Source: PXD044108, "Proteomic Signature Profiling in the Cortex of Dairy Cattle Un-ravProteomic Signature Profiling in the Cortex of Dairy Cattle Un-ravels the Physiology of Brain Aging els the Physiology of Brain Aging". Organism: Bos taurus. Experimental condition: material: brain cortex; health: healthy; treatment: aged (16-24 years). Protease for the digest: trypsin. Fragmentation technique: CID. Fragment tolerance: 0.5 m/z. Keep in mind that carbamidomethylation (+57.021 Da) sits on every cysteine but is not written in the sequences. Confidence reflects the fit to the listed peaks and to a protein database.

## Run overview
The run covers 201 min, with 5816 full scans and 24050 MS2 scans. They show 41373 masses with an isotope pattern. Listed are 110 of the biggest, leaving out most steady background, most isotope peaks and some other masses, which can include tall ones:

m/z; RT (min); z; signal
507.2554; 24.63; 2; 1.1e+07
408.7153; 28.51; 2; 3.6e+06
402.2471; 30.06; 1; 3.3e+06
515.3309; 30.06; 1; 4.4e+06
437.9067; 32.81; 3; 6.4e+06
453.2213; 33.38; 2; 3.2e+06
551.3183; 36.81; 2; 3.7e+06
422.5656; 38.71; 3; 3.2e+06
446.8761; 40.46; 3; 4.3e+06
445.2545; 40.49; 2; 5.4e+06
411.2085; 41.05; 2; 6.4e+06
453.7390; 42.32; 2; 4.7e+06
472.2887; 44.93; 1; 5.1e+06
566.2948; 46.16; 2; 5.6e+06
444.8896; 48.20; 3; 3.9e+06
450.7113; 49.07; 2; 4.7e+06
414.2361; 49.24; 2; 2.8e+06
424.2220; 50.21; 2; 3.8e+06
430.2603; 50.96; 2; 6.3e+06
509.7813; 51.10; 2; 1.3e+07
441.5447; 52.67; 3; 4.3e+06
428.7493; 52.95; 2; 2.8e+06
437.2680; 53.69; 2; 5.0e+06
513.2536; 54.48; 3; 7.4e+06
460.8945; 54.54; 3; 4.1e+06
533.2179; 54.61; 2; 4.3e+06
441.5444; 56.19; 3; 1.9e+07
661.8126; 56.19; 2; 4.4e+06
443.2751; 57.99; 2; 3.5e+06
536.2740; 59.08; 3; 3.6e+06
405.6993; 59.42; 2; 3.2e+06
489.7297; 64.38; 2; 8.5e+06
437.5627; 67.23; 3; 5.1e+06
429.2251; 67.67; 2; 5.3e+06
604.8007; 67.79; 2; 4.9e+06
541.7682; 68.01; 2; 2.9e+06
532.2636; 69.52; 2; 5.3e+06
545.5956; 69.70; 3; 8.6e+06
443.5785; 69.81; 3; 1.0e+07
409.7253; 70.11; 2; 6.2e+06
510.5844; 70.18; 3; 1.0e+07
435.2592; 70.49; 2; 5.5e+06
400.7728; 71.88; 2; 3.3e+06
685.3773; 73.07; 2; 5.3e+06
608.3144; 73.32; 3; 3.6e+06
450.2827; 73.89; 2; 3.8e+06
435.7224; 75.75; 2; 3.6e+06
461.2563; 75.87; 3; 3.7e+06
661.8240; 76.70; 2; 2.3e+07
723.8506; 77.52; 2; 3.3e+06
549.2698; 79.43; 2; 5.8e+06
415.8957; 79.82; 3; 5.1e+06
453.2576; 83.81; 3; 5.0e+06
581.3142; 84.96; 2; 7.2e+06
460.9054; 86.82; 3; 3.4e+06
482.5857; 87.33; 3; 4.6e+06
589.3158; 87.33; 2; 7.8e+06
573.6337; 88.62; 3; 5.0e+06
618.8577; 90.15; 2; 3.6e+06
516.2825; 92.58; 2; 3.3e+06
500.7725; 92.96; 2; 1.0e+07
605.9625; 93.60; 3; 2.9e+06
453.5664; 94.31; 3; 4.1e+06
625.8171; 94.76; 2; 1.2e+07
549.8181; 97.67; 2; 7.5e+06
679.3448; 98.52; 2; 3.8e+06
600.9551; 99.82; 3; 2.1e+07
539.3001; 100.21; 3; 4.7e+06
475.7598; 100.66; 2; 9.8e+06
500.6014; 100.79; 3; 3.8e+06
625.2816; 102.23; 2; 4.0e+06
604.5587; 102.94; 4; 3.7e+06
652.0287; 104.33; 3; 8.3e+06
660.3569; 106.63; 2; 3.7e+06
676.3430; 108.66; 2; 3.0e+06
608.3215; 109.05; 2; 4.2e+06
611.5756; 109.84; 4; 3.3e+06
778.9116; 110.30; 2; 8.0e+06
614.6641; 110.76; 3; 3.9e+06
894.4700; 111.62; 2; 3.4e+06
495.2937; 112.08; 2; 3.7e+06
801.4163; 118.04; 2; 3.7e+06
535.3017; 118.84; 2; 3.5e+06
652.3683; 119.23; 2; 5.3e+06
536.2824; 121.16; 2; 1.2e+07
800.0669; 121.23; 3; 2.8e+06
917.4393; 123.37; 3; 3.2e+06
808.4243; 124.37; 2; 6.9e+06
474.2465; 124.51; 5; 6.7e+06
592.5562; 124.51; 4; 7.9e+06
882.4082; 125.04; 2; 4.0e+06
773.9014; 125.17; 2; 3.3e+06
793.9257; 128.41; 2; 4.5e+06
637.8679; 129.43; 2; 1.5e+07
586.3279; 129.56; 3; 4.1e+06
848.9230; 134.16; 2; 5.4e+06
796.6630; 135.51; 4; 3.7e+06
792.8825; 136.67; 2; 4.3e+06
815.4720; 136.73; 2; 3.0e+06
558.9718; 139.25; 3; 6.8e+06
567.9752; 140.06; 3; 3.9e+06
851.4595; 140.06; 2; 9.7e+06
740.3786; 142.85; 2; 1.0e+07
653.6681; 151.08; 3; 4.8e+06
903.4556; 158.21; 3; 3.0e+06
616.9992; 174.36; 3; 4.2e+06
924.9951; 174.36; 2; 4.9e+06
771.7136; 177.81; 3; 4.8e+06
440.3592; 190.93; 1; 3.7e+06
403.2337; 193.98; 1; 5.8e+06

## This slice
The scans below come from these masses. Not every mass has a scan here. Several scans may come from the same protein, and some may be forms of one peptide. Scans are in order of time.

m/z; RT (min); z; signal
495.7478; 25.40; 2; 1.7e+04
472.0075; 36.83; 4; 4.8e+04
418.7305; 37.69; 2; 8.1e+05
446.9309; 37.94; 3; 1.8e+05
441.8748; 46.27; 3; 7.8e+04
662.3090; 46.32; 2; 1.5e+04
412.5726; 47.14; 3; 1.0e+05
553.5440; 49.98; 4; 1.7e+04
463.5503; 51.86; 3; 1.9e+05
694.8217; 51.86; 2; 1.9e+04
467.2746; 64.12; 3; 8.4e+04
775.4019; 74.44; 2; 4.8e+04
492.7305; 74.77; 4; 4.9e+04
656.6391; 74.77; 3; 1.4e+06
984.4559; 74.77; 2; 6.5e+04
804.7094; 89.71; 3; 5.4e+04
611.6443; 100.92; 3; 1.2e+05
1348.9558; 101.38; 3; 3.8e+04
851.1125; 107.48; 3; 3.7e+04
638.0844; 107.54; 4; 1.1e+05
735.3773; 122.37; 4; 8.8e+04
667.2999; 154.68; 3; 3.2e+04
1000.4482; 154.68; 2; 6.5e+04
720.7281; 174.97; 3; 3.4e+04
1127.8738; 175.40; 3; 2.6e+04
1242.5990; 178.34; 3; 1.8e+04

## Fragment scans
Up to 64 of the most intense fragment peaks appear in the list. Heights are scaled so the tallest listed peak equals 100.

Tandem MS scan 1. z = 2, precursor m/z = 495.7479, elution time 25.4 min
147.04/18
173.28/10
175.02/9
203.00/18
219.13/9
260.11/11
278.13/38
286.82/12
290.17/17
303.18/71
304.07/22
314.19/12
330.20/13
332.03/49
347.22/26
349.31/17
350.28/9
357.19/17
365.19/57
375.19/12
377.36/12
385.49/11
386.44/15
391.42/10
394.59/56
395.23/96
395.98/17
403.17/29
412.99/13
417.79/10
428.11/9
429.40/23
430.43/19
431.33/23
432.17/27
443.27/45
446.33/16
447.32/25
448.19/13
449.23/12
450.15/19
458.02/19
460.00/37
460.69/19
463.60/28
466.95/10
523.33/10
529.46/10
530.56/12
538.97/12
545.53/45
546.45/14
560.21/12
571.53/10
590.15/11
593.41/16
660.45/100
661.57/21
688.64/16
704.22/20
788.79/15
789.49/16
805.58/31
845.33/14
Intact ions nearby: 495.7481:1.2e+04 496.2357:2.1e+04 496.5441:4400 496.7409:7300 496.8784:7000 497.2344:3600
Candidates:
#1 SDKDLEQR (confidence 98%)
Fragment ions: {"432.17": "y3 +EQR", "545.53": "y4 +L", "660.45": "y5 +D", "394.59": "y6++ +K", "203.00": "b2 +SD", "446.33": "b4 +KD", "314.19": "b3-NH3", "175.02": "y1 or a2", "303.18": "y2 or a3", "546.45": "y4 13C", "661.57": "y5 13C"}

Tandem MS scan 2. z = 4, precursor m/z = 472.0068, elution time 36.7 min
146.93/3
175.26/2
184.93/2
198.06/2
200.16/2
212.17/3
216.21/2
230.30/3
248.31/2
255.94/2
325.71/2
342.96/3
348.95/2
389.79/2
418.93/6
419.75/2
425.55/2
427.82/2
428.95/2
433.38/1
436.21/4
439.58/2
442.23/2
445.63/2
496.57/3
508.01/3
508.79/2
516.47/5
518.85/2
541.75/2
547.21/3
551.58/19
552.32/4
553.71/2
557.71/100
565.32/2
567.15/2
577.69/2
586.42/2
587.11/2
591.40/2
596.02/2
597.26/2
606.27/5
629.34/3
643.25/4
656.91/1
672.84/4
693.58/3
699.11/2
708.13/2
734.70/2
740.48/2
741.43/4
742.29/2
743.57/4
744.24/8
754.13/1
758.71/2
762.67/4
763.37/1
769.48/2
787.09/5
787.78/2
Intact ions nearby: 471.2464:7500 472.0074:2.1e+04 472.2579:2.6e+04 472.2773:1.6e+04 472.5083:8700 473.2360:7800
Candidates:
#1 SKPSAASPKPGALKESSDK (confidence 99%)
Fragment ions: {"436.21": "y4", "516.47": "y10++", "743.57": "y15++", "787.09": "y16++ +S", "557.71": "y17+++ +P", "216.21": "b2 +SK", "629.34": "b7", "547.21": "y5-H2O", "551.58": "y17-H2O+++"}

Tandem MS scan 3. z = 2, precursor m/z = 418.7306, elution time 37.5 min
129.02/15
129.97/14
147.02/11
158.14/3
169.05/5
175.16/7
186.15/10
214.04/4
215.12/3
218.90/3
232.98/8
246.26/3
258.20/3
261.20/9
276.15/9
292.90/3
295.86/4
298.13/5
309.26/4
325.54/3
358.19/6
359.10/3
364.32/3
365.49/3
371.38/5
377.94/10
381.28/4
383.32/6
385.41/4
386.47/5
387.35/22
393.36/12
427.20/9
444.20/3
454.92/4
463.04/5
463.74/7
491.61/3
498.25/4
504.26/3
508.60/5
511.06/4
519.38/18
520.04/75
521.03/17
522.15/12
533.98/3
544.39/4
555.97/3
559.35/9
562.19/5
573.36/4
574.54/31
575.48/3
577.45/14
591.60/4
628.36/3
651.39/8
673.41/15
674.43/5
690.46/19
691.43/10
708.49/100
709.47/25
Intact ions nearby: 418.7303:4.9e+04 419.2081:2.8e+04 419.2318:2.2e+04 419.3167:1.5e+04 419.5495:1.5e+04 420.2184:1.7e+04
Candidates:
#1 KGEEFVK (confidence 99%)
Fragment ions: {"147.02": "y1 +K", "246.26": "y2 +V", "393.36": "y3 +F", "651.39": "y5 +EE", "708.49": "y6 +G", "186.15": "b2 +KG", "444.20": "b4 +EE", "690.46": "b6 +FV", "129.02": "y1-H2O", "504.26": "y4-H2O", "169.05": "b2-NH3", "298.13": "b3-NH3", "427.20": "b4-NH3", "573.36": "b5-H2O", "673.41": "b6-NH3", "158.14": "a2", "674.43": "b6-NH3 13C", "691.43": "b6 13C", "709.47": "y6 13C"}

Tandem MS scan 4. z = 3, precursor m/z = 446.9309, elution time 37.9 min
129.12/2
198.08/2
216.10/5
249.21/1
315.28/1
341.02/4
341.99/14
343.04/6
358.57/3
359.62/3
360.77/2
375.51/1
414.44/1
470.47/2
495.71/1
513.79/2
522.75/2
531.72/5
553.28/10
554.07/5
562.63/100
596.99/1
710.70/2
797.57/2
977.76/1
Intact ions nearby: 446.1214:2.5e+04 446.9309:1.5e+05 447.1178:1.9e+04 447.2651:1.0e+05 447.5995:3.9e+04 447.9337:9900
Candidates:
#1 SKPSAASPKPGALK (confidence 90%)
Fragment ions: {"710.70": "y7", "797.57": "y8 +S", "470.47": "y10++ +AA", "562.63": "y12++ +PS", "216.10": "b2 +SK", "553.28": "y12-H2O++"}

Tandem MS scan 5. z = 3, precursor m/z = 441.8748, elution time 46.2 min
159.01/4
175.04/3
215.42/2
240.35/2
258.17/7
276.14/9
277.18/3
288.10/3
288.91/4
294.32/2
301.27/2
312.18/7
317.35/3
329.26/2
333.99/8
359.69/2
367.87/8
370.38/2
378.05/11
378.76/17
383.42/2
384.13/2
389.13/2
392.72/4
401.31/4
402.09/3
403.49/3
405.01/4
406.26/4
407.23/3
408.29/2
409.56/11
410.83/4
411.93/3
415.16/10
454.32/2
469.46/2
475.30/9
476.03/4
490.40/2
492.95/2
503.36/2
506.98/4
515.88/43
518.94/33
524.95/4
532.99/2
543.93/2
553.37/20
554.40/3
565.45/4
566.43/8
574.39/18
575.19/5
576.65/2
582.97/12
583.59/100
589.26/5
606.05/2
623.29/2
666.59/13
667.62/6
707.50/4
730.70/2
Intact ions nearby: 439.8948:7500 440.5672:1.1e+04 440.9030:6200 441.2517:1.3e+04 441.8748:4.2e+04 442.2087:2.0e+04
Candidates:
#1 GTESPFEGKDEK (confidence 95%)
Fragment ions: {"276.14": "y2 +EK", "475.30": "y8++", "518.94": "y9++ +S", "583.59": "y10++ +E", "159.01": "b2 +GT", "288.10": "b3 +E", "258.17": "y2-H2O", "574.39": "y10-H2O++", "515.88": "b10-H2O++"}

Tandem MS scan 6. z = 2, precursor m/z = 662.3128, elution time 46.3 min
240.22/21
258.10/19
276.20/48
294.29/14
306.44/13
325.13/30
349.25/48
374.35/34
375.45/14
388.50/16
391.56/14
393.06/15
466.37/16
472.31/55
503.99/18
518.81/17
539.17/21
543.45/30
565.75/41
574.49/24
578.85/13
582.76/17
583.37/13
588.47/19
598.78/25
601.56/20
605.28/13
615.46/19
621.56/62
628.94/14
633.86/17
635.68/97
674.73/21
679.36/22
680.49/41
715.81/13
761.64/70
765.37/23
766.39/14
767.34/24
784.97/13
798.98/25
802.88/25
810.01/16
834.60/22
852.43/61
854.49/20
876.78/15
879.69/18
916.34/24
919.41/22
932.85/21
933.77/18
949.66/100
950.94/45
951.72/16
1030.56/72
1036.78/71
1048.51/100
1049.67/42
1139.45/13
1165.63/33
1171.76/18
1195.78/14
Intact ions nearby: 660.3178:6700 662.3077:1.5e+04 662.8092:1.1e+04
Same neutral mass as scan 5, in a different charge state and at about the same time. The peaks in common include that scan's y2, y9++ and y10++.
Candidates:
#1 GTESPFEGKDEK (confidence 90%)
Fragment ions: {"276.20": "y2 +EK", "852.43": "y7", "949.66": "y8 +P", "518.81": "y9++ +S", "1165.63": "y10 +E", "583.37": "y10++", "633.86": "y11++ +T", "472.31": "b5", "1048.51": "b10", "1030.56": "b10-H2O", "1049.67": "b10 13C"}

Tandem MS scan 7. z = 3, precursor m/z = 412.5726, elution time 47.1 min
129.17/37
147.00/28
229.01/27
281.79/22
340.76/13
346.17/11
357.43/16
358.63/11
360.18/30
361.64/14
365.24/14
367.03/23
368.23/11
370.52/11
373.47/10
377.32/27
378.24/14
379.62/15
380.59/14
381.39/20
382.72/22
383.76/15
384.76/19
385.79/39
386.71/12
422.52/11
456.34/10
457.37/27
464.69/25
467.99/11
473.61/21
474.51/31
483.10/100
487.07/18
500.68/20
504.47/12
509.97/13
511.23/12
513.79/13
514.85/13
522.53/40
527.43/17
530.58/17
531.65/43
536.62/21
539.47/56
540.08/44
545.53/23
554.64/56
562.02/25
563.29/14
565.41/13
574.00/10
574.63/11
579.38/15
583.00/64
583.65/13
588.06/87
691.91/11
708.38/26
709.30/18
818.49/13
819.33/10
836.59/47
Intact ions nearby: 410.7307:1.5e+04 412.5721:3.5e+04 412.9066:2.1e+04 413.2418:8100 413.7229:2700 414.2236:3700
Candidates:
#1 ASIKKGEEFVK (confidence 99%)
Fragment ions: {"147.00": "y1 +K", "522.53": "y4 +EFV", "708.38": "y6 +GE", "836.59": "y7 +K", "483.10": "y8++ +K", "539.47": "y9++ +I", "360.18": "y9+++", "583.00": "y10++ +S", "422.52": "b8++", "545.53": "b10++ +FV", "129.17": "y1-H2O"}

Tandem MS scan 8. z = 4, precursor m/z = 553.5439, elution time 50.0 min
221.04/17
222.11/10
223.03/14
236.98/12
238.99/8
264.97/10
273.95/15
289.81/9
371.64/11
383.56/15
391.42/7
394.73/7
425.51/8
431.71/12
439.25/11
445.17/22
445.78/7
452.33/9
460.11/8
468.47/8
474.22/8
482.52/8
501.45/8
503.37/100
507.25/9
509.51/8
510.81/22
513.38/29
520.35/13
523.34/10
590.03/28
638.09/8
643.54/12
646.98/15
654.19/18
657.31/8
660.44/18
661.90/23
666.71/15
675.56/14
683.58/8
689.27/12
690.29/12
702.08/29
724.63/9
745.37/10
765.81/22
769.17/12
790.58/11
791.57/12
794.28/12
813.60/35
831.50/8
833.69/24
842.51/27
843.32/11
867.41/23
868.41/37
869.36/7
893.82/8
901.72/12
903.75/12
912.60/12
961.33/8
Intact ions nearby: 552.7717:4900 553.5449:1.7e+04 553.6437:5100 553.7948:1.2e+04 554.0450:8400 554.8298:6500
Candidates:
#1 SKSPKPVKPVEDEDETGLQK (confidence 99%)
Fragment ions: {"445.17": "y4", "675.56": "y6 +ET", "790.58": "y7 +D", "460.11": "y8++ +E", "794.28": "y14++", "842.51": "y15++ +P", "724.63": "b7", "646.98": "b12++", "769.17": "b14++ +ED", "912.60": "b17++ +ETG", "657.31": "y6-H2O", "833.69": "b15++ or y15-H2O++"}

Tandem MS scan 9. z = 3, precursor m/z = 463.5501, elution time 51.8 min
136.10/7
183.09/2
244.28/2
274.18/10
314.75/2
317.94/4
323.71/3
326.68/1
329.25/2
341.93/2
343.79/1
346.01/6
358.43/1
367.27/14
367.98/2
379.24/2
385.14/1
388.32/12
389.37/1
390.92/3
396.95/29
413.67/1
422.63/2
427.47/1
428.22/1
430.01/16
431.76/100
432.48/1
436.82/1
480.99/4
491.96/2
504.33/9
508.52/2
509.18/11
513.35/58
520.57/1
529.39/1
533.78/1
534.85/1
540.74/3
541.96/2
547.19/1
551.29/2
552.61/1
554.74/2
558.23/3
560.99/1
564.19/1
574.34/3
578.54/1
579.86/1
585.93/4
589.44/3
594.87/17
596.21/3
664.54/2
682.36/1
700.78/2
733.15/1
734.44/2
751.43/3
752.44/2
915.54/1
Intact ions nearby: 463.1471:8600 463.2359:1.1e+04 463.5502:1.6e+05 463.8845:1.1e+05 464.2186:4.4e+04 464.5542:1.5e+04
Candidates:
#1 EAYYSEEKDVR (confidence 98%)
Fragment ions: {"274.18": "y2 +VR", "323.71": "y5++ +EKD", "388.32": "y6++ +E", "431.76": "y7++ +S", "513.35": "y8++ +Y", "594.87": "y9++ +Y", "396.95": "y9+++", "558.23": "b9++", "314.75": "y5-H2O++", "379.24": "y6-H2O++", "504.33": "y8-H2O++", "585.93": "y9-H2O++", "346.01": "b3-H2O", "509.18": "b4-H2O", "596.21": "b5-H2O", "136.10": "Y immonium"}

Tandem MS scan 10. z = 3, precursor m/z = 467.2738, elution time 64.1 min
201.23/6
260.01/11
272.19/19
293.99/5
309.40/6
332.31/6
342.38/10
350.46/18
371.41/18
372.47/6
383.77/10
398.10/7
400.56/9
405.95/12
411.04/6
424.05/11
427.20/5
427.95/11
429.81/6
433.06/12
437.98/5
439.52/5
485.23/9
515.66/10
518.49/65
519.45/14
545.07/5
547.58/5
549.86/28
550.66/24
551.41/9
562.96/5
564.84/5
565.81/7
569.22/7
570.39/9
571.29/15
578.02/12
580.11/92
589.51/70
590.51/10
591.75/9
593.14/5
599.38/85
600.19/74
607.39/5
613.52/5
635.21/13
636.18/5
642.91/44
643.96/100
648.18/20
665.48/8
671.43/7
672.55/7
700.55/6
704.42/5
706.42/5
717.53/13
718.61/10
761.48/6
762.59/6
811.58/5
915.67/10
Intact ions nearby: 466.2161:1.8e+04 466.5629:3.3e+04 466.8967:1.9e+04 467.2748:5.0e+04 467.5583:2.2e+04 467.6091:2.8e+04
Candidates:
#1 IKKDPTQAFVPR (confidence 99%)
Fragment ions: {"272.19": "y2 +PR", "371.41": "y3 +V", "518.49": "y4 +F", "260.01": "y4++", "589.51": "y5 +A", "717.53": "y6 +Q", "915.67": "y8 +PT", "580.11": "y10++ +KD", "643.96": "y11++ +K", "811.58": "b7", "515.66": "b9++ +AF", "613.52": "b11++ +VP", "700.55": "y6-NH3", "433.06": "b8-H2O++", "342.38": "b6++ or a3", "372.47": "y3 13C", "519.45": "y4 13C", "590.51": "y5 13C"}

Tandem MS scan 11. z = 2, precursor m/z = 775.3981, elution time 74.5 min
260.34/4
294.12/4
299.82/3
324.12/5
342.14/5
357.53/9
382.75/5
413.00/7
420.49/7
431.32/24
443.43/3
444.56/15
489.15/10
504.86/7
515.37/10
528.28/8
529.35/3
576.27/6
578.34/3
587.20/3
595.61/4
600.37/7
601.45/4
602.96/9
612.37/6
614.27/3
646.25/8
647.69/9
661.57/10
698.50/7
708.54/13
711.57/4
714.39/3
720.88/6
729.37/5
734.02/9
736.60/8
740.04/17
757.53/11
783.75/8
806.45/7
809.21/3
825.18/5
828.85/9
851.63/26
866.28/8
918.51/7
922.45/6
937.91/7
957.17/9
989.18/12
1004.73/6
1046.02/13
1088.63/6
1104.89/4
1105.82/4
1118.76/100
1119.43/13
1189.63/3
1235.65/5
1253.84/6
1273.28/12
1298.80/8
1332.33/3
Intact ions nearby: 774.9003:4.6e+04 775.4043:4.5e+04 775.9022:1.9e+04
Candidates:
#1 TQMAEVRCKADIK (confidence 35%)
Fragment ions: {"734.02": "y6", "989.18": "y8 +VR", "1118.76": "y9 +E", "1273.28": "b11-NH3"}

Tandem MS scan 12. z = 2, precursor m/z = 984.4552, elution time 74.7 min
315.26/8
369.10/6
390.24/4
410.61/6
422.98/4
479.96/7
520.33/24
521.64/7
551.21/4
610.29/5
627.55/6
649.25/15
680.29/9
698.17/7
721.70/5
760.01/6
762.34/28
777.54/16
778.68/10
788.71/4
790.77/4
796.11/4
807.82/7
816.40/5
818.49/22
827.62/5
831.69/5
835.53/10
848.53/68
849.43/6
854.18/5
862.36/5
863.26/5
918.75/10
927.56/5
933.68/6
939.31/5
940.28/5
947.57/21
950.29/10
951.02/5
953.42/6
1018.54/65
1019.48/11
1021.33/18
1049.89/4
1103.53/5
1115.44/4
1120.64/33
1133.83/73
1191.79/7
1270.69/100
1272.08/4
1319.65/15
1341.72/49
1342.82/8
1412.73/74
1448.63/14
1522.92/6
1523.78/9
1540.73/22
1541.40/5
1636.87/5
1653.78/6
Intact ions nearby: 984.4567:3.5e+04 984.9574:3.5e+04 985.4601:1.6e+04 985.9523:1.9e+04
Candidates:
#1 NEAIQAAHDAVAQEGQCR (confidence 99%)
Fragment ions: {"520.33": "y4", "649.25": "y5 +E", "777.54": "y6 +Q", "848.53": "y7 +A", "947.57": "y8 +V", "1018.54": "y9 +A", "1133.83": "y10 +D", "1270.69": "y11 +H", "1341.72": "y12 +A", "1412.73": "y13 +A", "1540.73": "y14 +Q", "1653.78": "y15 +I", "827.62": "y15++", "927.56": "y17++ +EA", "315.26": "b3 +NEA", "627.55": "b6 +IQA", "835.53": "b8 +AH", "950.29": "b9 +D", "1021.33": "b10 +A", "1120.64": "b11 +V", "1191.79": "b12 +A", "1319.65": "b13 +Q", "1448.63": "b14 +E", "1115.44": "y10-H2O", "1522.92": "y14-H2O", "1523.78": "y14-NH3", "1636.87": "y15-NH3", "918.75": "y17-H2O++", "610.29": "b6-NH3", "680.29": "b7-H2O", "818.49": "b8-NH3", "933.68": "b9-NH3", "1103.53": "b11-NH3", "778.68": "y6 13C", "849.43": "y7 13C", "1019.48": "y9 13C", "1342.82": "y12 13C"}

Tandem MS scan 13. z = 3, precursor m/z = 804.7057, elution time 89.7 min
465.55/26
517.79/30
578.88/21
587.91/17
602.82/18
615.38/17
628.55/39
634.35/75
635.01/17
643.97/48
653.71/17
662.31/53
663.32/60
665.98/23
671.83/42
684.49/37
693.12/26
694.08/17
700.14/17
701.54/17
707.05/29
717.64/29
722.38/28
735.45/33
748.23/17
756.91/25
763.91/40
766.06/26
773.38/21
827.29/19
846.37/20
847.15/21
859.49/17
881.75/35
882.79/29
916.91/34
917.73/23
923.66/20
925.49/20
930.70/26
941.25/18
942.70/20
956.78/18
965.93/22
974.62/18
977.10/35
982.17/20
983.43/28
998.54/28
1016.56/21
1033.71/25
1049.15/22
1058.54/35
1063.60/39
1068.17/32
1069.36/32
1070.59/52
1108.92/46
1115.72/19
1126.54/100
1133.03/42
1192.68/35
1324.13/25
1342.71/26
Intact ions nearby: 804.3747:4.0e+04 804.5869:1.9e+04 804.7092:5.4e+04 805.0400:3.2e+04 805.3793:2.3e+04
Candidates:
#1 KIAELEEEQSQGSTTNSDWMK isolated at M+1 (confidence 85%)
Fragment ions: {"1069.36": "y9", "1126.54": "y10 +G", "735.45": "y13++ +QSQ", "684.49": "b6", "942.70": "b8 +EE", "1070.59": "b9 +Q", "1342.71": "b12 +SQG", "766.06": "b14++ +ST", "916.91": "b17++ +TNS", "974.62": "b18++ +D", "1133.03": "b20++ +WM", "925.49": "b8-NH3", "756.91": "b14-H2O++"}

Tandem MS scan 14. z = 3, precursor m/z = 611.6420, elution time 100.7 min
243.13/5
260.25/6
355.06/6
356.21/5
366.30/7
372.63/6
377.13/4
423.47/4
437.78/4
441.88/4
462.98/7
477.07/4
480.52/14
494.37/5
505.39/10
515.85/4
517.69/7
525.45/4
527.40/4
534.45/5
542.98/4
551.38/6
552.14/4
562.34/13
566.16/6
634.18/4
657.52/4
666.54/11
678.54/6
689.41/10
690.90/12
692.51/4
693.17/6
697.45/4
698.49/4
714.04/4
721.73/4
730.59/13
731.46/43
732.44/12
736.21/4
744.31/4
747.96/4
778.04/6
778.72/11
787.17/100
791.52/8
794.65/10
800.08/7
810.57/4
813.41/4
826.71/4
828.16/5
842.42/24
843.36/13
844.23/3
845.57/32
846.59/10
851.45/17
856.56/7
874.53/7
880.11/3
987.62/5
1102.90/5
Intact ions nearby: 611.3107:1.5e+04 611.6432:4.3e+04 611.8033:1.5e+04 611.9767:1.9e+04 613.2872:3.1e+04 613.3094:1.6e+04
Candidates:
#1 MQLKPM[Oxidation]EINPEMLNK isolated at M+1 (confidence 55%)
#2 MQLKPM[Oxidation]EIN[Deamidated]PEMLNK (confidence 30%)
The extra dalton could be deamidation or an isotope peak.
Fragment ions for the first candidate: {"505.39": "y4", "731.46": "y6 +PE", "366.30": "y6++", "845.57": "y7 +N", "423.47": "y7++", "666.54": "y11++", "730.59": "y12++ +K", "787.17": "y13++ +L", "260.25": "b2 +MQ", "874.53": "b7", "437.78": "b7++", "987.62": "b8 +I", "494.37": "b8++", "551.38": "b9++ +N", "732.44": "y6 13C", "846.59": "y7 13C"}

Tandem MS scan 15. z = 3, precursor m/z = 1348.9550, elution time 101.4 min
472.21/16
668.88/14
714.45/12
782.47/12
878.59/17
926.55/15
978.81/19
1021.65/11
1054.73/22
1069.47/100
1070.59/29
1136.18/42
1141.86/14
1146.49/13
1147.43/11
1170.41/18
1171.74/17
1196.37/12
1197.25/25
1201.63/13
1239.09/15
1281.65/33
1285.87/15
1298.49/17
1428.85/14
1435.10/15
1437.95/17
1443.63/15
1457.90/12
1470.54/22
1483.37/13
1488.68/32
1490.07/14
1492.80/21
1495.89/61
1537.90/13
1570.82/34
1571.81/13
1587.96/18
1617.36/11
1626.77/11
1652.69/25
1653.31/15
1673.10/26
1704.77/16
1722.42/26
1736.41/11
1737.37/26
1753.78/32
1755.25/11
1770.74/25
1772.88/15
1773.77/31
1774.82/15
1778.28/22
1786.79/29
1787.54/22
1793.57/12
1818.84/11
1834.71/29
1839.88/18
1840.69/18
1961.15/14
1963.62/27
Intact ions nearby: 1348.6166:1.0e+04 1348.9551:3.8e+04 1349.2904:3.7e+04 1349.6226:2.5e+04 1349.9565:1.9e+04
Candidates:
#1 ETEVIKGPAESPDEGITTTEGEGECEQTPEELEPVEK isolated at M+1 (confidence 85%)
Fragment ions: {"472.21": "y4", "1069.47": "y9", "1170.41": "y10 +T", "1298.49": "y11 +Q", "1773.77": "y15", "1146.49": "y20++", "1196.37": "y21++ +T", "1281.65": "y23++ +GI", "1495.89": "y27++", "1673.10": "y31++", "1793.57": "y33++ +IK", "1652.69": "b16", "1753.78": "b17 +T", "978.81": "b19++ +TT", "1136.18": "b22++ +EGE", "1437.95": "b27++", "1722.42": "b32++", "1786.79": "b33++ +E", "714.45": "y6 or y12++", "1070.59": "y9 13C", "1774.82": "y15 13C"}

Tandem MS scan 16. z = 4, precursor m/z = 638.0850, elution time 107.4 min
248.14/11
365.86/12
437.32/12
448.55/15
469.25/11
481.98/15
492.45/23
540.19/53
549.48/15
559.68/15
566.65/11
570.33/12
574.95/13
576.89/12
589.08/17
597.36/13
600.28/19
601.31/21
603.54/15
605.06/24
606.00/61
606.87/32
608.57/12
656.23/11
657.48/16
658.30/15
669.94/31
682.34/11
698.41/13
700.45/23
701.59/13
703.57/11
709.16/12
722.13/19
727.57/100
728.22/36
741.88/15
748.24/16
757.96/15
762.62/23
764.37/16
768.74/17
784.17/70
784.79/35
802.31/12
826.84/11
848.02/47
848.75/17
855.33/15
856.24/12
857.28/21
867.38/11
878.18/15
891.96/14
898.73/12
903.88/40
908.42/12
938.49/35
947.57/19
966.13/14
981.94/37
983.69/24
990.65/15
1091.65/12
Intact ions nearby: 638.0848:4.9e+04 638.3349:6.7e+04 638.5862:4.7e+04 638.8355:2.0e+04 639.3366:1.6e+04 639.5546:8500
Candidates:
#1 KLGGDVSPTQIDVSQFGSLKEDTK (confidence 90%)
Fragment ions: {"248.14": "y2 +TK", "576.89": "y10++", "669.94": "y12++ +VS", "727.57": "y13++ +D", "784.17": "y14++ +I", "848.02": "y15++ +Q", "898.73": "y16++ +T", "990.65": "y18++ +SP", "570.33": "b6", "657.48": "b7 +S", "855.33": "b9 +PT", "983.69": "b10 +Q", "656.23": "b13++ +IDV", "492.45": "b10++ or y4"}

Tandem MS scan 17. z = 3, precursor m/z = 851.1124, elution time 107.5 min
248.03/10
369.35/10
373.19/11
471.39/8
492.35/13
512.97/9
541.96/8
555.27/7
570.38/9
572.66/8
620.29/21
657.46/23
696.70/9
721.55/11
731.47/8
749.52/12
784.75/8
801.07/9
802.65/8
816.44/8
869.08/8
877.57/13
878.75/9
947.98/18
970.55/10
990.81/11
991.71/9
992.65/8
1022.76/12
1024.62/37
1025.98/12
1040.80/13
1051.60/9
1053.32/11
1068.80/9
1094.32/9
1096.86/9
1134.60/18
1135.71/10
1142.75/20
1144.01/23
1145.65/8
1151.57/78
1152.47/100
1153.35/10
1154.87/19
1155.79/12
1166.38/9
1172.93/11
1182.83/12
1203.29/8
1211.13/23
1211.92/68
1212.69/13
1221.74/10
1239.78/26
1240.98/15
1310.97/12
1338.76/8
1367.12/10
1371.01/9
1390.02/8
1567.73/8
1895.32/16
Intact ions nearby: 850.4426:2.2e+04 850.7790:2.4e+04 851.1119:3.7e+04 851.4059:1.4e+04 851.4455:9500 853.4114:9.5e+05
Candidates:
#1 KLGGDVSPTQIDVSQFGSLKEDTK isolated at M+2 (confidence 99%)
Fragment ions: {"248.03": "y2 +TK", "492.35": "y4 +ED", "620.29": "y5 +K", "877.57": "y8 +GSL", "1024.62": "y9 +F", "512.97": "y9++", "1152.47": "y10 +Q", "1239.78": "y11 +S", "1338.76": "y12 +V", "990.81": "y18++", "1154.87": "y22++", "1211.13": "y23++ +L", "471.39": "b5", "570.38": "b6 +V", "657.46": "b7 +S", "1096.86": "b11", "1310.97": "b13 +DV", "1094.32": "b21++", "1151.57": "b22++ +D", "1134.60": "y10-H2O", "1221.74": "y11-H2O", "1145.65": "y22-H2O++", "1142.75": "b22-H2O++", "878.75": "y8 13C", "1135.71": "y10-H2O 13C", "1153.35": "y10 13C"}

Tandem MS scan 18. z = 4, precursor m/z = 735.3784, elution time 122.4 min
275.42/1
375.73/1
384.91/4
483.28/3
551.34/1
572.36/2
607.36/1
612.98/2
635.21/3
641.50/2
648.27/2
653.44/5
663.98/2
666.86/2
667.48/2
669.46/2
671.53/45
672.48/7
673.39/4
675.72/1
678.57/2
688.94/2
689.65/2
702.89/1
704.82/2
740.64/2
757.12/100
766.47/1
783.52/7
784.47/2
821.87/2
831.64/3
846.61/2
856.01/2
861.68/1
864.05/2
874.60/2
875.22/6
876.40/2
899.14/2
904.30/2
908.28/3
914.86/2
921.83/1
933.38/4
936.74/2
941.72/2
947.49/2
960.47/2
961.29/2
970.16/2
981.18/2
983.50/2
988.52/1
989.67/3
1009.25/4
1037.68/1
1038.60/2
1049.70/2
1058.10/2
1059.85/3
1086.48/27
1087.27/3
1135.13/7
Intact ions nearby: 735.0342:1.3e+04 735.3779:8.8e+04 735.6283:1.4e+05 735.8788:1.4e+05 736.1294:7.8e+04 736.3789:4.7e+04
Candidates:
#1 TSKPSAVPPGPPVYLDLCYIPNHSNSK (confidence 99%)
Fragment ions: {"783.52": "y7", "1009.25": "y17++", "1086.48": "y19++ +PG", "757.12": "y20+++ +P", "671.53": "b7", "384.91": "b8++ +P", "483.28": "b5-H2O", "653.44": "b7-H2O", "672.48": "b7 13C", "784.47": "y7 13C"}

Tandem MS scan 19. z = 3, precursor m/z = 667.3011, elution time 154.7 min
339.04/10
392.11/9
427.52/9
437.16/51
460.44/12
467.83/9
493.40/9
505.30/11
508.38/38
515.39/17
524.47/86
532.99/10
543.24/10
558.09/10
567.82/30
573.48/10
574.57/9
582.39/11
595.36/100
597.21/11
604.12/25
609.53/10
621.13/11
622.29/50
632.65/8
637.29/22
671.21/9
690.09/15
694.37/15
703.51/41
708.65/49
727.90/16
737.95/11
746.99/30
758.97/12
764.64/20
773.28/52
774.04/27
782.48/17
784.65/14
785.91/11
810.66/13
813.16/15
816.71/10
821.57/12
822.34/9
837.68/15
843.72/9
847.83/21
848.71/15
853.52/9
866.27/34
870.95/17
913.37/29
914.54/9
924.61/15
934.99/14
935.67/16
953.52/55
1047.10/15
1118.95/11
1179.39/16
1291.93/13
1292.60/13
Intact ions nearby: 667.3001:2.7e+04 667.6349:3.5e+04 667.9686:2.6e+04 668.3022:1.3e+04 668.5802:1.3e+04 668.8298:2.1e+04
Candidates:
#1 M[Oxidation]EDTEPFSPELLSAMMR (confidence 99%)
Fragment ions: {"437.16": "y3 +MMR", "508.38": "y4 +A", "595.36": "y5 +S", "708.65": "y6 +L", "821.57": "y7 +L", "524.47": "y9++ +PE", "567.82": "y10++ +S", "690.09": "y12++ +PF", "392.11": "b3 +M[Oxidation]ED", "493.40": "b4 +T", "622.29": "b5 +E", "866.27": "b7 +PF", "953.52": "b8 +S", "1179.39": "b10 +PE", "1292.60": "b11 +L", "703.51": "b12++ +L", "746.99": "b13++ +S", "782.48": "b14++ +A", "913.37": "b16++ +MM", "773.28": "b14-H2O++"}

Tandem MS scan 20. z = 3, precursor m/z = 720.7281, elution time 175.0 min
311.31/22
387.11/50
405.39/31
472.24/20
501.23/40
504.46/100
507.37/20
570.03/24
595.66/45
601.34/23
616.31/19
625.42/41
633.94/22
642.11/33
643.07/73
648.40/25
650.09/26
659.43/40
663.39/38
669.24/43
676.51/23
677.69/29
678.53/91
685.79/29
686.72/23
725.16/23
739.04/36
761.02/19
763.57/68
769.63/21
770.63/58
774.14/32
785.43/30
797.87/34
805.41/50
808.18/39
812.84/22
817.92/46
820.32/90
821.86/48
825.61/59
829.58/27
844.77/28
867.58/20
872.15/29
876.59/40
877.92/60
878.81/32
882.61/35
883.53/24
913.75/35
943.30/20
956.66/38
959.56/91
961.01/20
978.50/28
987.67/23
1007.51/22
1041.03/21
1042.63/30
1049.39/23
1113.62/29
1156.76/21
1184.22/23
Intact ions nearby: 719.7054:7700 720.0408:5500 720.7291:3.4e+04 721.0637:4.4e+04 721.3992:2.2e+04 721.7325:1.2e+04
Candidates:
#1 LESTVLSILEAQASTLVEEK (confidence 90%)
Fragment ions: {"405.39": "y3 +EEK", "504.46": "y4 +V", "805.41": "y7 +STL", "876.59": "y8 +A", "659.43": "y12++", "959.56": "y18++", "956.66": "b9", "1156.76": "b11 +EA", "643.07": "b12++ +Q", "678.53": "b13++ +A", "943.30": "b18++", "1007.51": "b19++ +E", "987.67": "y9-NH3", "570.03": "b11-H2O++", "633.94": "b12-H2O++", "763.57": "b15-H2O++"}

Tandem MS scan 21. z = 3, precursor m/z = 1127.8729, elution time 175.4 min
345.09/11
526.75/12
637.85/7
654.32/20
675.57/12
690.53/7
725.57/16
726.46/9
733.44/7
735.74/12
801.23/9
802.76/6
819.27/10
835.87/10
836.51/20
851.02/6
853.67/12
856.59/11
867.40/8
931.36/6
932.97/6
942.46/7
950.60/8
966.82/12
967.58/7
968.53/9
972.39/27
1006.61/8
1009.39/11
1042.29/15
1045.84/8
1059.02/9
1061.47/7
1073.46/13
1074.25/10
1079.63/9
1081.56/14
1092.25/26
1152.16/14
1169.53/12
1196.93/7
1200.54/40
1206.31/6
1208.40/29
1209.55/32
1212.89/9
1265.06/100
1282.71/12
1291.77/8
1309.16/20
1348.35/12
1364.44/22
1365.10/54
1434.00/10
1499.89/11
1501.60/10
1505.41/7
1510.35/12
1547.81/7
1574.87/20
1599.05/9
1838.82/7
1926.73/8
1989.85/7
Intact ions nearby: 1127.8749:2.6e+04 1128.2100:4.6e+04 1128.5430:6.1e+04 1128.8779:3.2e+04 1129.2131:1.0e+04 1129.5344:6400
Candidates:
#1 SPLTICFPEYTGPNSFAEAVAYIQAQYESK (confidence 90%)
Fragment ions: {"654.32": "y5", "725.57": "y6 +A", "853.67": "y7 +Q", "1200.54": "y10 +AYI", "1499.89": "y13 +EAV", "1169.53": "y21++", "1599.05": "y28++", "819.27": "b7", "1006.61": "b18++", "1042.29": "b19++ +A", "1265.06": "b23++", "1365.10": "b25++ +QA", "1510.35": "b27++ +QY", "1574.87": "b28++ +E", "345.09": "y3-H2O", "836.51": "y7-NH3", "1291.77": "b11-H2O", "932.97": "b17-H2O++", "1208.40": "b10 or b22++", "726.46": "y6 13C"}

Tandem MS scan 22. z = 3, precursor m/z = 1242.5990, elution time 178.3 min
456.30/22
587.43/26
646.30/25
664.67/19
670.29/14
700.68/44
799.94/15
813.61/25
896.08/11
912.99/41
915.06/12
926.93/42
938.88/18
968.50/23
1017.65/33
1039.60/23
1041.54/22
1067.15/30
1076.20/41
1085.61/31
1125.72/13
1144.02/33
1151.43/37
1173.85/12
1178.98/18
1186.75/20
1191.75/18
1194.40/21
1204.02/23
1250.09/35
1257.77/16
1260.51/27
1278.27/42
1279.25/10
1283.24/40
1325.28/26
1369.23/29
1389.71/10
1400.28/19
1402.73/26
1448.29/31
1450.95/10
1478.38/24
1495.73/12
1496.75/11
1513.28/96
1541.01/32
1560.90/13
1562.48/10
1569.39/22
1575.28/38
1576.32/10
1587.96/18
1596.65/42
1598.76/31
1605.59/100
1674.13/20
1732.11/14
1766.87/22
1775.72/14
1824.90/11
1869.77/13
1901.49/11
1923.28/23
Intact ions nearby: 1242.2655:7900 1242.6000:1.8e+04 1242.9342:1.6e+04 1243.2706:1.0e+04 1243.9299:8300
Candidates:
#1 EIYCHMTCATDTNNIQVVFDAVTDIIIANNLR isolated at M+1 (confidence 85%)
Fragment ions: {"587.43": "y5", "700.68": "y6 +I", "813.61": "y7 +I", "926.93": "y8 +I", "1575.28": "y14", "1674.13": "y15 +V", "1901.49": "y17 +QV", "1824.90": "b15", "912.99": "b15++", "1076.20": "b18++ +QVV", "1400.28": "b24++", "1513.28": "b26++ +II", "1605.59": "b28++ +IA", "1017.65": "b17-H2O++", "1067.15": "b18-H2O++", "1283.24": "b22-H2O++", "1560.90": "b27-H2O++", "1596.65": "b28-H2O++", "1576.32": "y14 13C"}

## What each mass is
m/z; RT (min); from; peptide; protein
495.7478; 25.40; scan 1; SDKDLEQR; ATP6V1D
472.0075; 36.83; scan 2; SKPSAASPKPGALKESSDK; MAP1B
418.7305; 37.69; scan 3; KGEEFVK; MDH2
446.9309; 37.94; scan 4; SKPSAASPKPGALK; MAP1B
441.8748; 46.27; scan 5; GTESPFEGKDEK; MAP1B
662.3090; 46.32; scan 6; GTESPFEGKDEK; MAP1B
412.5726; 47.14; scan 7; ASIKKGEEFVK; MDH2
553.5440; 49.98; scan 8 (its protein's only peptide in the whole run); SKSPKPVKPVEDEDETGLQK; PCDH1 (rests on one peptide)
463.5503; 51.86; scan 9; EAYYSEEKDVR; MAP1B
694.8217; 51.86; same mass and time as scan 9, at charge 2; EAYYSEEKDVR; MAP1B
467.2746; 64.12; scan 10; IKKDPTQAFVPR; PYGB
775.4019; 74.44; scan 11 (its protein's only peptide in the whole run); TQMAEVRCKADIK (only a guess); TRIM37, if the peptide is right (rests on one peptide)
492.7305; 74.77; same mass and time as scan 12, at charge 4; NEAIQAAHDAVAQEGQCR; UCHL1
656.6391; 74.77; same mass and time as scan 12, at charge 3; NEAIQAAHDAVAQEGQCR; UCHL1
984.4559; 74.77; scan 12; NEAIQAAHDAVAQEGQCR; UCHL1
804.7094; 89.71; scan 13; KIAELEEEQSQGSTTNSDWMK isolated at M+1; MAP1B
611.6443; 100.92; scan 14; MQLKPM[Oxidation]EINPEMLNK isolated at M+1 (uncertain); UCHL1
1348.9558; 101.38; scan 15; ETEVIKGPAESPDEGITTTEGEGECEQTPEELEPVEK isolated at M+1; MAP1B
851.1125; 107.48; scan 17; KLGGDVSPTQIDVSQFGSLKEDTK isolated at M+2; MAP1B
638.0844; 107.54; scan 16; KLGGDVSPTQIDVSQFGSLKEDTK; MAP1B
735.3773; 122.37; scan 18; TSKPSAVPPGPPVYLDLCYIPNHSNSK; MAP1B
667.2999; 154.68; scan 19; M[Oxidation]EDTEPFSPELLSAMMR; GNAO1
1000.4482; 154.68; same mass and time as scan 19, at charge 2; M[Oxidation]EDTEPFSPELLSAMMR; GNAO1
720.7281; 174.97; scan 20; LESTVLSILEAQASTLVEEK; PCLO
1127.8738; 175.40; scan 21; SPLTICFPEYTGPNSFAEAVAYIQAQYESK; a variant or close relative of GNAO1
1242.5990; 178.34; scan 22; EIYCHMTCATDTNNIQVVFDAVTDIIIANNLR isolated at M+1; GNAO1

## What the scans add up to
- Scans 2, 4, 5, 6, 9, 13, 15, 16, 17 and 18: 8 peptides of Microtubule associated protein 1B (MAP1B, A0A3Q1MTY6). These scans cover residues 327-347, 878-914, 1216-1226, 1418-1429, 1490-1513, 2260-2278 and 2339-2365 of its 2463 residues.
- Scans 3 and 7: 2 peptides of Malate dehydrogenase, mitochondrial (MDH2, Q32LG3). These scans cover residues 325-335 of its 338 residues.
- Scans 12 and 14: 2 peptides of Ubiquitin carboxyl-terminal hydrolase isozyme L1 (UCHL1, P23356). These scans cover residues 1-15 and 165-182 of its 252 residues.
- Scans 19, 21 and 22: 3 peptides of Guanine nucleotide-binding protein G(o) subunit alpha (GNAO1, P08239) or of its close relatives.